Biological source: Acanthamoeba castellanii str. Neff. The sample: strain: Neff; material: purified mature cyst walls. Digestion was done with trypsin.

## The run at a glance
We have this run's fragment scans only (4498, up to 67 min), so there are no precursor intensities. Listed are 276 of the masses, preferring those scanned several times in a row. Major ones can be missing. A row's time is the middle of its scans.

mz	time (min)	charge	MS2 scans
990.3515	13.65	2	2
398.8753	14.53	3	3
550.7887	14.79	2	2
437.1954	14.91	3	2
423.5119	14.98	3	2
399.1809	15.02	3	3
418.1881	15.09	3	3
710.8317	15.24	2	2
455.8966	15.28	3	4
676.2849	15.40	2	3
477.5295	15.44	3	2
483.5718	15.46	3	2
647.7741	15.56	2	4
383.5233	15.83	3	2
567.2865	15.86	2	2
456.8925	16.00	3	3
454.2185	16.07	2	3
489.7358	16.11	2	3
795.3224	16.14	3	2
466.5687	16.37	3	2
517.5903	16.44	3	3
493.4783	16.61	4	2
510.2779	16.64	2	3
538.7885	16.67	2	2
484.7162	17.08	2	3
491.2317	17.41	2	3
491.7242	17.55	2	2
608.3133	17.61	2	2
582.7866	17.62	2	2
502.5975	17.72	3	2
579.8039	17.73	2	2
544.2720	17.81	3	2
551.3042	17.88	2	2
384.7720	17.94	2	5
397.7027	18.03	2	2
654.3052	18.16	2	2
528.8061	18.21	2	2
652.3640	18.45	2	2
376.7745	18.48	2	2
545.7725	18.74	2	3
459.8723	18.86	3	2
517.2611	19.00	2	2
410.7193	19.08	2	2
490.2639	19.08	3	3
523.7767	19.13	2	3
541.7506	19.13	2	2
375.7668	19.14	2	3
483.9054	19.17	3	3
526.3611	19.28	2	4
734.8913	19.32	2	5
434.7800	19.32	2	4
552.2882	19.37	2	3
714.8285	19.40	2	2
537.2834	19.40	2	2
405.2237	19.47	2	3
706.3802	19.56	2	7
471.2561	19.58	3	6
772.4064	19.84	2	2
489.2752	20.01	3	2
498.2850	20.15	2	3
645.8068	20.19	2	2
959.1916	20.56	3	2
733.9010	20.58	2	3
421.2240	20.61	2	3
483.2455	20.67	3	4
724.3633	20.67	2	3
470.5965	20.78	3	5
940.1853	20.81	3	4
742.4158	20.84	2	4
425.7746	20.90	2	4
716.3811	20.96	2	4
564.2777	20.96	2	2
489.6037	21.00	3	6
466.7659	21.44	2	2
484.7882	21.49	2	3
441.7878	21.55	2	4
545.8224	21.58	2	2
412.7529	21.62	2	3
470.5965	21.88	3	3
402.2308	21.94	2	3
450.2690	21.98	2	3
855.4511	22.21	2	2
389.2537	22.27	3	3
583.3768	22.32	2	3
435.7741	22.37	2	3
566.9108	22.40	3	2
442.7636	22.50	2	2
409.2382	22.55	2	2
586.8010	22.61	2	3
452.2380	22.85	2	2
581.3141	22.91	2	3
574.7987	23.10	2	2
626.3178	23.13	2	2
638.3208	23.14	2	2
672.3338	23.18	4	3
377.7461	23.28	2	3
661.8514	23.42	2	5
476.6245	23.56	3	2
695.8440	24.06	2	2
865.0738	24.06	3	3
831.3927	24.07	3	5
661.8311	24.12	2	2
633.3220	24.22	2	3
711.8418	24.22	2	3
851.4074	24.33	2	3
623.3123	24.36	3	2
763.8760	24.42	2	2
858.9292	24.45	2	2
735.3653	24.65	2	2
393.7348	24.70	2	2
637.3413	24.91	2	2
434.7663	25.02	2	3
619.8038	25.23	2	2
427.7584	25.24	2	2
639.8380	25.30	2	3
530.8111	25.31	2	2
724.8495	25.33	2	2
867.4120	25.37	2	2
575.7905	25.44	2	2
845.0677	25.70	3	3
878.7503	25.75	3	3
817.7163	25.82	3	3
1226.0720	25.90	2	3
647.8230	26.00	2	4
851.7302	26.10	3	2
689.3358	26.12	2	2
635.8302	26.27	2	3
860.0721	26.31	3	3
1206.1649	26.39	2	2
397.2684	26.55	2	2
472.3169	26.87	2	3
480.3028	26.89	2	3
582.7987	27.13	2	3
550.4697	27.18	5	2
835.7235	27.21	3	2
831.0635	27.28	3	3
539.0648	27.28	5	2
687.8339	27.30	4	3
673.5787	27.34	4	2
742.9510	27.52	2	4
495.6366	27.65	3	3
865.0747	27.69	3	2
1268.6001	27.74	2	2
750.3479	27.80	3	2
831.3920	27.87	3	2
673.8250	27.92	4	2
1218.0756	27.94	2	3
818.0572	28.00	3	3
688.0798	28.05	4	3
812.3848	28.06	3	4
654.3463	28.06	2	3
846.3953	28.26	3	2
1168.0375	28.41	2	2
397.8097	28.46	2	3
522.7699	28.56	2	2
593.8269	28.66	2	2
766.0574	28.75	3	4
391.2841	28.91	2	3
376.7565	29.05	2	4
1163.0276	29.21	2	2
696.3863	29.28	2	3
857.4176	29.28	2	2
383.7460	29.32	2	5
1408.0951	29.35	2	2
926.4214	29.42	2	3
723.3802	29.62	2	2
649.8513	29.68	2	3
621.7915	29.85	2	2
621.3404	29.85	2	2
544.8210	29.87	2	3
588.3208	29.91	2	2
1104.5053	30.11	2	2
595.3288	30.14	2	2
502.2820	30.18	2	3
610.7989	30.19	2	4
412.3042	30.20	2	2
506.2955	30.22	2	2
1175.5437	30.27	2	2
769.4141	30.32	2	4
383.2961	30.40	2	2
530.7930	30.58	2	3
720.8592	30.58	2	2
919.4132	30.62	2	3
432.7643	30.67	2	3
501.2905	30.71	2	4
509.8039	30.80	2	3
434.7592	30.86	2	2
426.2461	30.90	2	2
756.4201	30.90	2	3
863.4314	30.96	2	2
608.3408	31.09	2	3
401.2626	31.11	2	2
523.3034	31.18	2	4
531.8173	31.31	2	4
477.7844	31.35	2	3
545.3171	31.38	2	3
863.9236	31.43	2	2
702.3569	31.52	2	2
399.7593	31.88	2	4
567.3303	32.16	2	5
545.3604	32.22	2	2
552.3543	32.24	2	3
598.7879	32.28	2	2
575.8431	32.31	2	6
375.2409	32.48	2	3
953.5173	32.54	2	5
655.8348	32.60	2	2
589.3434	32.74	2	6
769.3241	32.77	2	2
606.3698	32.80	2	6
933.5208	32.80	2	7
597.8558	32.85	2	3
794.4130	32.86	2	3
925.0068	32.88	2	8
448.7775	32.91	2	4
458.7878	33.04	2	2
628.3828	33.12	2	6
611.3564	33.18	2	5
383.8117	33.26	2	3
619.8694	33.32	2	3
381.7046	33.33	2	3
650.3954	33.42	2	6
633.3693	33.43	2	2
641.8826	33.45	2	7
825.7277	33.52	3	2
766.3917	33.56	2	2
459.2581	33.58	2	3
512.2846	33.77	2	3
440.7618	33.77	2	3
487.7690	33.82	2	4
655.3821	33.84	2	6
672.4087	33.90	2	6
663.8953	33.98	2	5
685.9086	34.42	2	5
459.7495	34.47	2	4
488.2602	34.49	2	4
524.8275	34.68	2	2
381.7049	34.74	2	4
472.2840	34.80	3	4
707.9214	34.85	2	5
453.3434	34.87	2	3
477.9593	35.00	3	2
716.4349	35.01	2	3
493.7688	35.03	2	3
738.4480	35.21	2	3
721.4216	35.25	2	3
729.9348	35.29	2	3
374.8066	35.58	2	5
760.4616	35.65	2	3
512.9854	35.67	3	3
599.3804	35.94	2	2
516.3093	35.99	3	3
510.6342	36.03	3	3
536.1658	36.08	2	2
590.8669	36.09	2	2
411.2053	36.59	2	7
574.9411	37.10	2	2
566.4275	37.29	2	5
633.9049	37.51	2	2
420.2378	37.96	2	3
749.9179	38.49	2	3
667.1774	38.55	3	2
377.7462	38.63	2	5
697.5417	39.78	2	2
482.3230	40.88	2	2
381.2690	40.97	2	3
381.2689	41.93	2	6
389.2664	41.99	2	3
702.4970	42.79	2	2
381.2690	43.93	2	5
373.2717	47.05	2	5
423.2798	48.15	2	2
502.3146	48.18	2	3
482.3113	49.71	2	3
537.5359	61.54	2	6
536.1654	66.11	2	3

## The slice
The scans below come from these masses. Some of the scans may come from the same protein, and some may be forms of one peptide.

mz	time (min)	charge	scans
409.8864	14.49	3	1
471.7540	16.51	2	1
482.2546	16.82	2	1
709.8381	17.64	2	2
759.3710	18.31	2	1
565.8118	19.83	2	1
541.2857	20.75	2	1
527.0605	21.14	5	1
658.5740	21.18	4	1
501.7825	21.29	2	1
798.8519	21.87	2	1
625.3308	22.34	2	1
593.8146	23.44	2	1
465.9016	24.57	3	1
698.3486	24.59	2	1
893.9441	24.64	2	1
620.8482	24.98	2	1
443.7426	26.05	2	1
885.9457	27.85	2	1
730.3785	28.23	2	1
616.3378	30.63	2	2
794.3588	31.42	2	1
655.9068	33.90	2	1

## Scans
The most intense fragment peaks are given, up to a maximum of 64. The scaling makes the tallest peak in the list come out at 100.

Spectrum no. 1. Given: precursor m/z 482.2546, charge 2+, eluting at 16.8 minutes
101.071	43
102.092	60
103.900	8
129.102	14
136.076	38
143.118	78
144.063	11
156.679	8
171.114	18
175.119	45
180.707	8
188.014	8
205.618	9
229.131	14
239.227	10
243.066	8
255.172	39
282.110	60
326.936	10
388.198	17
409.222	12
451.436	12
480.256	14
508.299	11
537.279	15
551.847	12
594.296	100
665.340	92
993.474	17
Best candidate: GLQAGGAYAR
Match probability: 0.99
From: NADbinding domain 4 domain containing protein (ACA1_115880, L8H4L6)
Interpreted peaks: 101.071 imm(Q), 136.076 imm(Y), 143.118 a_2, 171.114 b_2, 175.119 y_1, 229.131 y_2-NH3, 409.222 y_3, 480.256 y_4, 537.279 y_5, 594.296 y_6, 665.340 y_7

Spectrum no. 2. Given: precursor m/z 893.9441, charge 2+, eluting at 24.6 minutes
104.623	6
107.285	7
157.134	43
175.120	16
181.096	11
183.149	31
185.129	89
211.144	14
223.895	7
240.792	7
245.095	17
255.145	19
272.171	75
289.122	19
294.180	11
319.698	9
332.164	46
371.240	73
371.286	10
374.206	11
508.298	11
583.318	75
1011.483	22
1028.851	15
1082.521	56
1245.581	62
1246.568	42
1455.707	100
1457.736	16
Best candidate: AIM(ox)PIYAANNEPDVPR
Match probability: 0.99
From: Zinc finger protein (ACA1_066070, L8H071)
Interpreted peaks: 157.134 a_2, 175.120 y_1, 183.149 PI-CO internal, 185.129 b_2, 211.144 PI internal, 245.095 M(ox)P internal, 255.145 y_2-NH3, 272.171 y_2, 332.164 b_3, 371.240 y_3, 374.206 PIY internal, 583.318 y_5, 1011.483 y_9, 1082.521 y_10, 1245.581 y_11, 1455.707 y_13

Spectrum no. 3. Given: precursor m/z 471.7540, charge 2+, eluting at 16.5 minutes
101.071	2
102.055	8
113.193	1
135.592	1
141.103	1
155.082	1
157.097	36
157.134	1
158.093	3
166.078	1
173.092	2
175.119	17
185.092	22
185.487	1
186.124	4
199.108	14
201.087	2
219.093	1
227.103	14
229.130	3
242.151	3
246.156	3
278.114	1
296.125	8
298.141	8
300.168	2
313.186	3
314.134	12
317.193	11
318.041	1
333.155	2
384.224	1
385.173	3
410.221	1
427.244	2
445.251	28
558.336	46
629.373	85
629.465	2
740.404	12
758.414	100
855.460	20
Best candidate: SPEALQAAR
Match probability: 0.99
From: Zinc finger protein (ACA1_174790, L8HHX8)
Interpreted peaks: 101.071 imm(Q), 102.055 imm(E), 157.097 a_2, 158.093 y_1-NH3, 173.092 EA-CO internal, 175.119 y_1, 185.092 b_2, 199.108 PE-CO internal, 201.087 EA internal, 227.103 PE internal, 229.130 y_2-NH3, 242.151 LQ internal, 246.156 y_2, 296.125 b_3-H2O, 298.141 PEA internal, 300.168 y_3-NH3, 313.186 ALQ internal, 314.134 b_3, 317.193 y_3, 384.224 ALQA internal, 385.173 b_4, 427.244 y_4-H2O, 445.251 y_4, 558.336 y_5, 629.373 y_6, 740.404 y_7-H2O, 758.414 y_7, 855.460 y_8

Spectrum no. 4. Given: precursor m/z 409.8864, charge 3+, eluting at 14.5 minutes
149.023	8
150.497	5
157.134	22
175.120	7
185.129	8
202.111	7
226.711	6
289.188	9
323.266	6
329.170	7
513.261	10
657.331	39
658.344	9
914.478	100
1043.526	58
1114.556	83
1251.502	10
Best candidate: LAETRPEAAGGR
Match probability: 0.90
From: ATP-citrate synthase (ACA1_058740, L8GXB0)
Interpreted peaks: 157.134 a_2, 175.120 y_1, 185.129 b_2, 329.170 y_7²⁺, 513.261 y_10-H2O²⁺, 657.331 y_7, 914.478 y_9, 1043.526 y_10, 1114.556 y_11

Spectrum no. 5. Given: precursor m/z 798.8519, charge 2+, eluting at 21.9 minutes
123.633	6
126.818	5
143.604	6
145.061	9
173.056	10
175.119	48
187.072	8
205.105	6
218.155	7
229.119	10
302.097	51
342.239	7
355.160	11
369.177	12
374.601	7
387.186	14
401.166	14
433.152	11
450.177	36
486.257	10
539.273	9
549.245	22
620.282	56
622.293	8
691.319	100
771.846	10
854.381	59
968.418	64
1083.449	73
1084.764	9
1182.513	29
Best candidate: LN(deam)GEVDNYAAVC(cam)DR
Match probability: 0.90
From: Zinc finger protein (ACA1_066070, L8H071)
Interpreted peaks: 145.061 N(deam)G-CO internal, 173.056 N(deam)G internal, 175.119 y_1, 187.072 GE internal, 229.119 b_2, 302.097 N(deam)GE internal, 401.166 N(deam)GEV internal, 433.152 y_3-NH3, 450.177 y_3, 549.245 y_4, 620.282 y_5, 691.319 y_6, 854.381 y_7, 968.418 y_8, 1083.449 y_9, 1182.513 y_10

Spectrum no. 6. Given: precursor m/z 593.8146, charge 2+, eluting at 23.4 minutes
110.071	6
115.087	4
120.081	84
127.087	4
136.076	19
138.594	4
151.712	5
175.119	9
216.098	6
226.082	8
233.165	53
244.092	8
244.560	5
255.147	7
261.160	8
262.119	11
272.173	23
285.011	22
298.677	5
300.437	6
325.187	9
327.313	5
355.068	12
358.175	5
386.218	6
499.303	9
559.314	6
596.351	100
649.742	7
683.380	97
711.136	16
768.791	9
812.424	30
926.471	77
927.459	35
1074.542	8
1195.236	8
Best candidate: IFNESPINPR
Match probability: 0.99
From: Coatomer subunit gamma (ACA1_267280, L8H1U2)
Interpreted peaks: 120.081 imm(F), 175.119 y_1, 216.098 NE-CO internal, 226.082 NE-H2O internal, 233.165 a_2, 244.092 NE internal, 255.147 y_2-NH3, 261.160 b_2, 262.119 FN internal, 272.173 y_2, 298.677 y_5²⁺, 325.187 PIN internal, 358.175 b_3-NH3, 386.218 y_3, 499.303 y_4, 596.351 y_5, 683.380 y_6, 812.424 y_7, 926.471 y_8

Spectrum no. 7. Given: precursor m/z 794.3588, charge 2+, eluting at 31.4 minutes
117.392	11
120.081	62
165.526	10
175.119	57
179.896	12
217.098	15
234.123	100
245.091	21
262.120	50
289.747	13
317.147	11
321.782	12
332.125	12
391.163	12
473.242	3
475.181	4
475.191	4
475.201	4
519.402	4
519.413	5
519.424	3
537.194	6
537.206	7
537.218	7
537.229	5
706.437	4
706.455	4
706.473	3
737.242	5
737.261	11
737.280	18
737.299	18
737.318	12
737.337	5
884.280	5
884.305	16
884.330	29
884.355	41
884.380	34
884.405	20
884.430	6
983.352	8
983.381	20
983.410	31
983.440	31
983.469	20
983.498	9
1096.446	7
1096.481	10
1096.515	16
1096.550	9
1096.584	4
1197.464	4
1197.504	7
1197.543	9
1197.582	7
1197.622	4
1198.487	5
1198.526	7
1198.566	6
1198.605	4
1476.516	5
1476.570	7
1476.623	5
Best candidate: NFETLVFAEC(cam)SDR
Match probability: 0.99
From: Zinc finger protein (ACA1_066070, L8H071)
Interpreted peaks: 120.081 imm(F), 175.119 y_1, 234.123 a_2, 245.091 b_2-NH3, 262.120 b_2, 391.163 b_3, 475.181 b_4-NH3, 537.206 y_4, 737.280 y_6, 737.337 y_12²⁺, 884.355 y_7, 983.440 y_8, 1096.515 y_9, 1197.543 y_10

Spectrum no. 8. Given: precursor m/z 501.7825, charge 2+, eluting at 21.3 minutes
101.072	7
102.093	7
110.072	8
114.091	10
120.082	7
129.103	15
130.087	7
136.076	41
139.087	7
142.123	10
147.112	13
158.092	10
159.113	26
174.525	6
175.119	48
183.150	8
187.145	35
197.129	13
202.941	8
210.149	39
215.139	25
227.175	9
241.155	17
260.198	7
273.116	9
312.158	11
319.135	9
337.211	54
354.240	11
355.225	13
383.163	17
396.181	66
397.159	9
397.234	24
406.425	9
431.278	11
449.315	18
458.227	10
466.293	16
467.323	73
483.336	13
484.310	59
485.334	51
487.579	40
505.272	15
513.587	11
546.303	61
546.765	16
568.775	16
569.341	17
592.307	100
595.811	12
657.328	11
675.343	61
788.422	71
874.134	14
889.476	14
Best candidate: LTLESANVR
Match probability: 0.99
From: Coatomer subunit gamma (ACA1_267280, L8H1U2)
Interpreted peaks: 158.092 y_1-NH3, 175.119 y_1, 187.145 a_2, 197.129 b_2-H2O, 215.139 b_2, 546.303 y_5, 657.328 y_6-H2O, 675.343 y_6, 788.422 y_7, 889.476 y_8

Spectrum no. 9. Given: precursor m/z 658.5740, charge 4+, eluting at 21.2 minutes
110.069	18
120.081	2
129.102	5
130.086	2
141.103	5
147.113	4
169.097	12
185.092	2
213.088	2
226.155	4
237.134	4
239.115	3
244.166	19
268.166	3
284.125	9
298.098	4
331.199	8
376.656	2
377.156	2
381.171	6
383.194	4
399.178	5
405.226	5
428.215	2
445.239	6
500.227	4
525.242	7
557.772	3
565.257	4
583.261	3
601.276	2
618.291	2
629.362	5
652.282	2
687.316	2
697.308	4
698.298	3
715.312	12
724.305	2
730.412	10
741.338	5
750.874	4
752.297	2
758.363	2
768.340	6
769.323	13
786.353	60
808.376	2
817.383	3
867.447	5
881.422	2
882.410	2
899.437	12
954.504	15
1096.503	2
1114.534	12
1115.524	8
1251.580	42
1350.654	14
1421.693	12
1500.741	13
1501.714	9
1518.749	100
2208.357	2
Best candidate: NFHATN(deam)ALVDPVVHC(cam)SHTAINSPK isolated at M+1
Match probability: 0.90
From: Zinc finger protein (ACA1_066070, L8H071)
Interpreted peaks: 110.069 imm(H), 120.081 imm(F), 129.102 y_1-H2O, 130.086 y_1-NH3, 147.113 y_1, 226.155 y_2-H2O, 244.166 y_2, 331.199 y_3, 381.171 b_3-H2O, 399.178 b_3, 428.215 y_4-NH3, 445.239 y_4, 557.772 y_10²⁺, 629.362 y_6, 730.412 y_7, 882.410 b_16²⁺, 954.504 y_9, 1114.534 y_10, 1251.580 y_11, 1350.654 y_12

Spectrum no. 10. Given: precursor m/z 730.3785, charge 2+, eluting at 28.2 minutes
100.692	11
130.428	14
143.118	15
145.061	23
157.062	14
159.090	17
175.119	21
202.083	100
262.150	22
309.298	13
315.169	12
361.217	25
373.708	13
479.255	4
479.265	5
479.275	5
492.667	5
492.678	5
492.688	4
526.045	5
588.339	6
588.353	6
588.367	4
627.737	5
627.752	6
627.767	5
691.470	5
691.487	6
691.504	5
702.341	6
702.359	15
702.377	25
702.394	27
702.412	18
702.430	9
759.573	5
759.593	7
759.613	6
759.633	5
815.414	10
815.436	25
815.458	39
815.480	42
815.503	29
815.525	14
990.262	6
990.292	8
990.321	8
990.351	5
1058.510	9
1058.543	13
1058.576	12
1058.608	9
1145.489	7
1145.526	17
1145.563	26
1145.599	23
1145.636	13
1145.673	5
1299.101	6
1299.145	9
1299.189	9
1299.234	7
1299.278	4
Best candidate: SGGLSNELNNIVSR
Match probability: 0.99
From: ATP-citrate synthase (ACA1_058740, L8GXB0)
Interpreted peaks: 145.061 b_2, 175.119 y_1, 202.083 b_3, 262.150 y_2, 315.169 b_4, 361.217 y_3, 588.353 y_5, 702.394 y_6, 815.480 y_7, 1058.543 y_9, 1145.599 y_10

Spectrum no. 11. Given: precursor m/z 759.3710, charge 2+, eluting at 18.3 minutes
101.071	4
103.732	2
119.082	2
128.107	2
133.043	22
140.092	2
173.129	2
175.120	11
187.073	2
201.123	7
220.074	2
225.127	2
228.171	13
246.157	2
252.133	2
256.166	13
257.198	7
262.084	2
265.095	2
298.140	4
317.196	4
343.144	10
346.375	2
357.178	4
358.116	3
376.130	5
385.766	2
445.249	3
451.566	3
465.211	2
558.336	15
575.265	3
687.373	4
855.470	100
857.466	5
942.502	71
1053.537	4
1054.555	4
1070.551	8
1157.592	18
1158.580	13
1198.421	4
Best candidate: VTC(cam)SQSPAELQAAR
Match probability: 0.99
From: Zinc finger protein (ACA1_066070, L8H071)
Interpreted peaks: 101.071 imm(Q), 133.043 imm(C(cam)), 173.129 a_2, 175.120 y_1, 201.123 b_2, 246.157 y_2, 262.084 TC(cam) internal, 298.140 PAE internal, 317.196 y_3, 343.144 b_3-H2O, 358.116 C(cam)SQ-H2O internal, 376.130 C(cam)SQ internal, 445.249 y_4, 558.336 y_5, 687.373 y_6, 855.470 y_8, 942.502 y_9, 1053.537 y_10-NH3, 1070.551 y_10, 1157.592 y_11

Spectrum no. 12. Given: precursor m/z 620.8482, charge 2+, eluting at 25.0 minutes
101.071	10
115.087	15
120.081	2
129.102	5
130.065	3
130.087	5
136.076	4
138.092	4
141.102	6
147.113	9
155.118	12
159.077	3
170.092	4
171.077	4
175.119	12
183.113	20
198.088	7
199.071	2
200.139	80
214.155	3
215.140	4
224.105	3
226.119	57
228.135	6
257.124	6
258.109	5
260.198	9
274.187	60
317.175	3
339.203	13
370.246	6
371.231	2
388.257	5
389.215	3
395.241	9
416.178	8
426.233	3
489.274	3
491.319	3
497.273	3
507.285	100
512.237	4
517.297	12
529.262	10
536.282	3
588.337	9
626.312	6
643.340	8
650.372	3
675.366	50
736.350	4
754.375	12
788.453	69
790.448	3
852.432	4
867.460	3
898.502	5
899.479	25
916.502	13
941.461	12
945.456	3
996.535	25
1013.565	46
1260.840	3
Best candidate: NLPQLSAEQIK
Match probability: 0.99
From: Carbohydrate binding domain cbm49 protein (ACA1_304510, L8GUY9)
Interpreted peaks: 101.071 imm(Q), 129.102 y_1-H2O, 130.087 y_1-NH3, 147.113 y_1, 159.077 SA internal, 200.139 a_2, 226.119 PQ internal, 228.135 b_2, 258.109 EQ internal, 260.198 y_2, 339.203 LPQ internal, 370.246 y_3-H2O, 371.231 y_3-NH3, 388.257 y_3, 416.178 SAEQ internal, 426.233 PQLS internal, 497.273 PQLSA internal, 507.285 y_9²⁺, 517.297 y_4, 588.337 y_5, 626.312 PQLSAE internal, 675.366 y_6, 788.453 y_7, 898.502 y_8-H2O, 899.479 y_8-NH3, 916.502 y_8, 996.535 y_9-NH3, 1013.565 y_9

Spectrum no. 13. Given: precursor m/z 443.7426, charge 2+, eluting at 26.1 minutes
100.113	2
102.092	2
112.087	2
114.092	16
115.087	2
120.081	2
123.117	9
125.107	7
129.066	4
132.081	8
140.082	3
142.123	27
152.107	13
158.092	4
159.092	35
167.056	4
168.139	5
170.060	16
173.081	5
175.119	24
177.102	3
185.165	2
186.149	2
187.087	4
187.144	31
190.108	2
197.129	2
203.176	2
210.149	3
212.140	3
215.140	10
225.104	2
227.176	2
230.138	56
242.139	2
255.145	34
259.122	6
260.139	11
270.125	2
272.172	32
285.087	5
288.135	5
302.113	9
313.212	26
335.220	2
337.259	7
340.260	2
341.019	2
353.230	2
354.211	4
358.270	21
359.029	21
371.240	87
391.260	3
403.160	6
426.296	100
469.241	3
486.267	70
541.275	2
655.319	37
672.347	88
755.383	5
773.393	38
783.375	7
Best candidate: LTWDVPR
Match probability: 0.99
From: Zinc finger protein (ACA1_174790, L8HHX8)
Interpreted peaks: 112.087 imm(R-NH3), 158.092 y_1-NH3, 159.092 imm(W), 175.119 y_1, 187.144 a_2, 197.129 b_2-H2O, 215.140 b_2, 255.145 y_2-NH3, 260.139 TW-CO internal, 270.125 TW-H2O internal, 272.172 y_2, 288.135 TW internal, 302.113 WD internal, 353.230 y_3-H2O, 354.211 y_3-NH3, 371.240 y_3, 403.160 TWD internal, 469.241 y_4-NH3, 486.267 y_4, 655.319 y_5-NH3, 672.347 y_5, 755.383 y_6-H2O, 773.393 y_6

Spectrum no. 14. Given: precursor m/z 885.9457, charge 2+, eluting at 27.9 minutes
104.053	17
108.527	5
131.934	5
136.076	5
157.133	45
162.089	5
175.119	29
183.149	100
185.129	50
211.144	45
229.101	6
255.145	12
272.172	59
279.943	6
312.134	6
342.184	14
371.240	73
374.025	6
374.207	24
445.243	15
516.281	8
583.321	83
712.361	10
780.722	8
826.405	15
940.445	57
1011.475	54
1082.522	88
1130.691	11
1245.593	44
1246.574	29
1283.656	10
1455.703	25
Relative to scan 2, the neutral mass is about 16.00 Da lighter. The peaks in common include that scan's b_2, y_1, y_2, y_3, y_5, y_9, y_10 and y_11.
Best candidate: AIMPIYAANNEPDVPR
Match probability: 0.99
From: Zinc finger protein (ACA1_066070, L8H071)
Interpreted peaks: 104.053 imm(M), 136.076 imm(Y), 157.133 a_2, 175.119 y_1, 183.149 PI-CO internal, 185.129 b_2, 211.144 PI internal, 229.101 MP internal, 255.145 y_2-NH3, 272.172 y_2, 342.184 IMP internal, 371.240 y_3, 374.207 PIY internal, 445.243 PIYA internal, 516.281 PIYAA internal, 583.321 y_5, 712.361 y_6, 826.405 y_7, 940.445 y_8, 1011.475 y_9, 1082.522 y_10, 1245.593 y_11

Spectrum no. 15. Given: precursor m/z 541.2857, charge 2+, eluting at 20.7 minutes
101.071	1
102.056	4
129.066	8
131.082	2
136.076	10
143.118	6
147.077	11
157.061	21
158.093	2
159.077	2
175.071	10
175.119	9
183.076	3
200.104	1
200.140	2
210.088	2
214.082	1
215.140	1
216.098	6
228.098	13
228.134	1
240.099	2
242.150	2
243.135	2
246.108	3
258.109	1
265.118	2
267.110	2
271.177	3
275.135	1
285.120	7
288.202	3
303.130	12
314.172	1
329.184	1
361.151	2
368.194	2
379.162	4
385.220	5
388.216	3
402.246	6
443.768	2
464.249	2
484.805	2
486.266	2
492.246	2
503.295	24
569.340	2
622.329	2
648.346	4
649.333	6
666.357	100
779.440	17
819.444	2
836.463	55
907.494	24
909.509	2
Best candidate: SSAGIYTNIR
Match probability: 0.99
From: Kazaltype serine protease inhibitor domain containing protein (ACA1_291590, L8HLQ2)
Interpreted peaks: 101.071 AG-CO internal, 129.066 AG internal, 131.082 SA-CO internal, 136.076 imm(Y), 147.077 a_2, 157.061 b_2-H2O, 158.093 y_1-NH3, 159.077 SA internal, 175.071 b_2, 175.119 y_1, 200.140 NI-CO internal, 216.098 TN internal, 228.098 b_3-H2O, 228.134 NI internal, 242.150 AGI internal, 246.108 b_3, 265.118 YT internal, 271.177 y_2-NH3, 275.135 a_4, 285.120 b_4-H2O, 288.202 y_2, 303.130 b_4, 329.184 TNI internal, 361.151 YTN-H2O internal, 379.162 YTN internal, 385.220 y_3-NH3, 402.246 y_3, 486.266 y_4-NH3, 492.246 IYTN internal, 503.295 y_4, 648.346 y_5-H2O, 649.333 y_5-NH3, 666.357 y_5, 779.440 y_6, 836.463 y_7, 907.494 y_8

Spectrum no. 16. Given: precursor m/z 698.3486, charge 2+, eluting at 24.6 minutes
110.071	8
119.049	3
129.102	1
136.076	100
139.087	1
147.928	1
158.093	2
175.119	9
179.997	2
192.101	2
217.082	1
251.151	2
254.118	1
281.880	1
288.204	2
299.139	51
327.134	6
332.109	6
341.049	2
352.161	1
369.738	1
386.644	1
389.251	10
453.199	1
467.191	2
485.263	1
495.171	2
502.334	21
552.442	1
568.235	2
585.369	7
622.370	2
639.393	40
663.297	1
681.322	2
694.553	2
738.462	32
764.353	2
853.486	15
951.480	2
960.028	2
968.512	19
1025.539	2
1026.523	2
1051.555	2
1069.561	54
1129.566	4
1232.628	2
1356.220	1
Best candidate: YYTDDVHLTIR
Match probability: 0.99
From: Zinc finger protein (ACA1_066070, L8H071)
Interpreted peaks: 110.071 imm(H), 136.076 imm(Y), 158.093 y_1-NH3, 175.119 y_1, 217.082 TD internal, 251.151 HL internal, 288.204 y_2, 299.139 a_2, 327.134 b_2, 332.109 TDD internal, 352.161 DVH internal, 369.738 y_6²⁺, 389.251 y_3, 467.191 DDVH internal, 495.171 YTDD internal, 502.334 y_4, 622.370 y_5-NH3, 639.393 y_5, 738.462 y_6, 853.486 y_7, 951.480 y_8-NH3, 968.512 y_8, 1051.555 y_9-H2O, 1069.561 y_9, 1232.628 y_10

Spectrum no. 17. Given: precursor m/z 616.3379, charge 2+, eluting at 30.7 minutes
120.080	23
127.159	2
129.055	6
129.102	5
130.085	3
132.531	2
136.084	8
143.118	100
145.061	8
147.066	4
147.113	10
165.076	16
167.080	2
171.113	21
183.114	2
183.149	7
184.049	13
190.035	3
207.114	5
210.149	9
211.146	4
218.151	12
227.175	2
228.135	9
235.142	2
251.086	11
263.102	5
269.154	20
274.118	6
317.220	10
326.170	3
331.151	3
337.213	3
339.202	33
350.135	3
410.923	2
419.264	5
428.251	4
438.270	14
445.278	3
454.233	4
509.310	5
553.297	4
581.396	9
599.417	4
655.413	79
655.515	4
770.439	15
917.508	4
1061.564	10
Best candidate: GIGSFDPLQVAK
Match probability: 0.99
From: Zinc finger protein (ACA1_174790, L8HHX8)
Interpreted peaks: 120.080 imm(F), 129.102 y_1-H2O, 130.085 y_1-NH3, 143.118 a_2, 145.061 GS internal, 147.113 y_1, 171.113 b_2, 183.149 PL-CO internal, 211.146 PL internal, 218.151 y_2, 228.135 b_3, 263.102 FD internal, 317.220 y_3, 326.170 DPL internal, 339.202 PLQ internal, 350.135 SFD internal, 428.251 y_4-NH3, 438.270 PLQV internal, 445.278 y_4, 454.233 DPLQ internal, 509.310 PLQVA internal, 655.413 y_6, 770.439 y_7, 917.508 y_8, 1061.564 y_10

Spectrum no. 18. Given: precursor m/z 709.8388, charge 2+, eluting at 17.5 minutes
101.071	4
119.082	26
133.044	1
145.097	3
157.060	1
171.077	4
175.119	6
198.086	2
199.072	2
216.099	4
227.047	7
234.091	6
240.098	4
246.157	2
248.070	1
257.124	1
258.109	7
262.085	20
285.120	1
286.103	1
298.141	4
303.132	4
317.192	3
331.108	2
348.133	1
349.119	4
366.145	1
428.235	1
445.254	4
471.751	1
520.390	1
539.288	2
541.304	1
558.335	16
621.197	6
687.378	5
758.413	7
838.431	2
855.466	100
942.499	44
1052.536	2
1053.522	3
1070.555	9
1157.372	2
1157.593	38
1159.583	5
Against scan 11, the neutral mass is about 99.06 Da lighter. Recurring here: scan 11's y_3, y_4, y_5, y_6, y_8, y_9, y_10 and y_11.
Best candidate: TC(cam)SQSPAELQAAR
Match probability: 0.99
From: Zinc finger protein (ACA1_066070, L8H071)
Interpreted peaks: 101.071 imm(Q), 133.044 imm(C(cam)), 175.119 y_1, 198.086 SQ-H2O internal, 216.099 SQ internal, 234.091 a_2, 246.157 y_2, 248.070 C(cam)S internal, 262.085 b_2, 285.120 SQS-H2O internal, 298.141 PAE internal, 303.132 SQS internal, 317.192 y_3, 331.108 b_3-H2O, 349.119 b_3, 428.235 y_8²⁺, 445.254 y_4, 471.751 y_9²⁺, 541.304 y_5-NH3, 558.335 y_5, 687.378 y_6, 758.413 y_7, 838.431 y_8-NH3, 855.466 y_8, 942.499 y_9, 1052.536 y_10-H2O, 1053.522 y_10-NH3, 1070.555 y_10, 1157.593 y_11

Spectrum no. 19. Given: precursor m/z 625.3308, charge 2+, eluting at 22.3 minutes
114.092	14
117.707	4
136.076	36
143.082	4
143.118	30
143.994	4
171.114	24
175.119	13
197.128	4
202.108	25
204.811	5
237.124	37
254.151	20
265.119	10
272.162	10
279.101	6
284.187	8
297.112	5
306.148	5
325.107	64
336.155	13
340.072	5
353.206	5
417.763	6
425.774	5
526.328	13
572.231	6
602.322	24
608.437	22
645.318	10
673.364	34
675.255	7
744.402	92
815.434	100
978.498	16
Best candidate: AVTYAAAALNER
Match probability: 0.99
From: NADbinding domain 4 domain containing protein (ACA1_115880, L8H4L6)
Interpreted peaks: 136.076 imm(Y), 143.082 AA internal, 143.118 a_2, 171.114 b_2, 175.119 y_1, 237.124 TY-CO internal, 254.151 b_3-H2O, 265.119 TY internal, 272.162 b_3, 306.148 YAA internal, 336.155 TYA internal, 602.322 y_5, 673.364 y_6, 744.402 y_7, 815.434 y_8, 978.498 y_9

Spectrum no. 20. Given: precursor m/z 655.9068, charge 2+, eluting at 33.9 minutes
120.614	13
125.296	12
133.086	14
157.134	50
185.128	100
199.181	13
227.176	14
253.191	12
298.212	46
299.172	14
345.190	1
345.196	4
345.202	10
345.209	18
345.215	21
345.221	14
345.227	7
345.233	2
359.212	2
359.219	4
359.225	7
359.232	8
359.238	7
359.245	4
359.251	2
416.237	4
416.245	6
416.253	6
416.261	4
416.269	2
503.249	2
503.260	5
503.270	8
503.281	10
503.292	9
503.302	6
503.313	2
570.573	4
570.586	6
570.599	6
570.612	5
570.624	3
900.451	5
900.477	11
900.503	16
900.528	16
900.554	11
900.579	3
Best candidate: LALLANLVSAPTK
Match probability: 0.99
From: Glycoside hydrolase family protein (ACA1_033490, L8GJ51)
Interpreted peaks: 157.134 a_2, 185.128 b_2, 199.181 LL-CO internal, 227.176 LL internal, 298.212 b_3, 299.172 LAN internal, 345.215 y_3, 416.253 y_4, 503.281 y_5, 900.503 y_9

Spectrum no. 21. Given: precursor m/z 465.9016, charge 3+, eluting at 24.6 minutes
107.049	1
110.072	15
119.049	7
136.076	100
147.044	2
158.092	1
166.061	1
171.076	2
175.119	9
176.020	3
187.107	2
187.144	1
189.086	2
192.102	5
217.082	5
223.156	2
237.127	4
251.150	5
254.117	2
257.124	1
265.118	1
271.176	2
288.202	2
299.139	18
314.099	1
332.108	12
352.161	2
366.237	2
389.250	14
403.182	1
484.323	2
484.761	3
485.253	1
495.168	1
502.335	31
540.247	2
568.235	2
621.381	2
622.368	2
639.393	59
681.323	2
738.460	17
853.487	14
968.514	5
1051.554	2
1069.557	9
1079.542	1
The same neutral mass as scan 16, at another charge and at about the same time. The peaks in common include that scan's y_2, y_3, y_4, y_5, y_6, y_7, y_8 and y_9.
Best candidate: YYTDDVHLTIR
Match probability: 0.99
From: Zinc finger protein (ACA1_066070, L8H071)
Interpreted peaks: 110.072 imm(H), 136.076 imm(Y), 158.092 y_1-NH3, 175.119 y_1, 189.086 TD-CO internal, 217.082 TD internal, 223.156 HL-CO internal, 251.150 HL internal, 265.118 YT internal, 271.176 y_2-NH3, 288.202 y_2, 299.139 a_2, 314.099 TDD-H2O internal, 332.108 TDD internal, 352.161 DVH internal, 389.250 y_3, 484.323 y_4-H2O, 484.761 y_8²⁺, 495.168 YTDD internal, 502.335 y_4, 621.381 y_5-H2O, 622.368 y_5-NH3, 639.393 y_5, 738.460 y_6, 853.487 y_7, 968.514 y_8, 1051.554 y_9-H2O, 1069.557 y_9

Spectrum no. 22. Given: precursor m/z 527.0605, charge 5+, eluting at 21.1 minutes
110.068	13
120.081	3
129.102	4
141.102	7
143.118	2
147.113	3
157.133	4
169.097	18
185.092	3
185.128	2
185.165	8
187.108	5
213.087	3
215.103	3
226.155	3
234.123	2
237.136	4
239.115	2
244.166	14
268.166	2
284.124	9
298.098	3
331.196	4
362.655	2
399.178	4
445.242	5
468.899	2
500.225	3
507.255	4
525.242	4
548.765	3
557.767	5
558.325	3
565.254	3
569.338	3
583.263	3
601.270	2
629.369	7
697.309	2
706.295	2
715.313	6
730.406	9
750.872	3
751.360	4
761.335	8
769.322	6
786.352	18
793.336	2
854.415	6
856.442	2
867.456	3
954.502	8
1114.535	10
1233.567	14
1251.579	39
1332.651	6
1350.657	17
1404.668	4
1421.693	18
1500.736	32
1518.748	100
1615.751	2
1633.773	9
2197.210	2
Best candidate: NFHATN(deam)ALVDPVVHC(cam)SHTAINSPK isolated at M+1
Match probability: 0.85
Other candidates: none of these 0.15
From: Zinc finger protein (ACA1_066070, L8H071)
Interpreted peaks: 120.081 imm(F), 129.102 y_1-H2O, 147.113 y_1, 226.155 y_2-H2O, 234.123 a_2, 244.166 y_2, 331.196 y_3, 399.178 b_3, 445.242 y_4, 548.765 y_10-H2O²⁺, 557.767 y_10²⁺, 558.325 y_5, 629.369 y_6, 730.406 y_7, 867.456 y_8, 954.502 y_9, 1114.535 y_10, 1233.567 y_11-H2O, 1251.579 y_11, 1332.651 y_12-H2O, 1350.657 y_12

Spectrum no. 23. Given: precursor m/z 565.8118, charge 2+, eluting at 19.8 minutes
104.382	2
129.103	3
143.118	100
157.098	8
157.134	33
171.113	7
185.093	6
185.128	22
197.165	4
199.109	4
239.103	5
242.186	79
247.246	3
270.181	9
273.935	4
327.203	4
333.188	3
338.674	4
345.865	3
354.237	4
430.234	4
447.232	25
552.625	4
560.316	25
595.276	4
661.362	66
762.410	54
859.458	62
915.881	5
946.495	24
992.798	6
Best candidate: ALSPTTINTGR
Match probability: 0.99
From: Transport protein Sec61 alpha subunit, putative (ACA1_149400, L8HC03)
Interpreted peaks: 157.098 SP-CO internal, 157.134 a_2, 171.113 PT-CO internal, 185.093 SP internal, 185.128 b_2, 199.109 PT internal, 333.188 y_3, 430.234 y_8²⁺, 447.232 y_4, 560.316 y_5, 661.362 y_6, 762.410 y_7, 859.458 y_8, 946.495 y_9

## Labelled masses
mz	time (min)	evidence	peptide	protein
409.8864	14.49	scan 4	LAETRPEAAGGR	ATP-citrate synthase (L8GXB0)
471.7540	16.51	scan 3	SPEALQAAR	Zinc finger protein (L8HHX8)
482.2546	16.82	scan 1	GLQAGGAYAR	NADbinding domain 4 domain containing protein (L8H4L6)
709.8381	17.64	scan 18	TC(cam)SQSPAELQAAR	Zinc finger protein (L8H071)
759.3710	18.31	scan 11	VTC(cam)SQSPAELQAAR	Zinc finger protein (L8H071)
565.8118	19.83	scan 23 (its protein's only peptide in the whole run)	ALSPTTINTGR	Transport protein Sec61 alpha subunit, putative (L8HC03) (rests on one peptide)
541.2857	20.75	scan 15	SSAGIYTNIR	Kazaltype serine protease inhibitor domain containing protein (L8HLQ2)
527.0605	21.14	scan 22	NFHATN(deam)ALVDPVVHC(cam)SHTAINSPK isolated at M+1	Zinc finger protein (L8H071)
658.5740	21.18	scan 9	NFHATN(deam)ALVDPVVHC(cam)SHTAINSPK isolated at M+1	Zinc finger protein (L8H071)
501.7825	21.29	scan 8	LTLESANVR	Coatomer subunit gamma (L8H1U2)
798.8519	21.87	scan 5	LN(deam)GEVDNYAAVC(cam)DR	Zinc finger protein (L8H071)
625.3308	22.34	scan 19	AVTYAAAALNER	NADbinding domain 4 domain containing protein (L8H4L6)
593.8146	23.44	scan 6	IFNESPINPR	Coatomer subunit gamma (L8H1U2)
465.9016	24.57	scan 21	YYTDDVHLTIR	Zinc finger protein (L8H071)
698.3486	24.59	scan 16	YYTDDVHLTIR	Zinc finger protein (L8H071)
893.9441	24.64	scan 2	AIM(ox)PIYAANNEPDVPR	Zinc finger protein (L8H071)
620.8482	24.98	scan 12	NLPQLSAEQIK	Carbohydrate binding domain cbm49 protein (L8GUY9)
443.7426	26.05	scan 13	LTWDVPR	Zinc finger protein (L8HHX8)
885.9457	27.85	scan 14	AIMPIYAANNEPDVPR	Zinc finger protein (L8H071)
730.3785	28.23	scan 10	SGGLSNELNNIVSR	ATP-citrate synthase (L8GXB0)
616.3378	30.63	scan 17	GIGSFDPLQVAK	Zinc finger protein (L8HHX8)
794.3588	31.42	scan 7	NFETLVFAEC(cam)SDR	Zinc finger protein (L8H071)
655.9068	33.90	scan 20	LALLANLVSAPTK	Glycoside hydrolase family protein (L8GJ51)

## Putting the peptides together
- Scans 1 and 19: 2 peptides of NADbinding domain 4 domain containing protein (ACA1_115880, L8H4L6). These scans cover residues 282-293 and 633-642 of its 1036 residues.
- Scans 2, 5, 7, 9, 11, 14, 16, 18, 21 and 22: 7 peptides of Zinc finger protein (ACA1_066070, L8H071). These scans cover residues 27-40, 51-75, 159-171, 182-197 and 251-274 of its 493 residues.
- Scans 3, 13 and 17: 3 peptides of Zinc finger protein (ACA1_174790, L8HHX8). These scans cover residues 36-44, 80-91 and 375-381 of its 498 residues.
- Scans 4 and 10: 2 peptides of ATP-citrate synthase (ACA1_058740, L8GXB0). These scans cover residues 630-641 and 687-700 of its 1130 residues.
- Scans 6 and 8: 2 peptides of Coatomer subunit gamma (ACA1_267280, L8H1U2). These scans cover residues 29-38 and 480-488 of its 876 residues.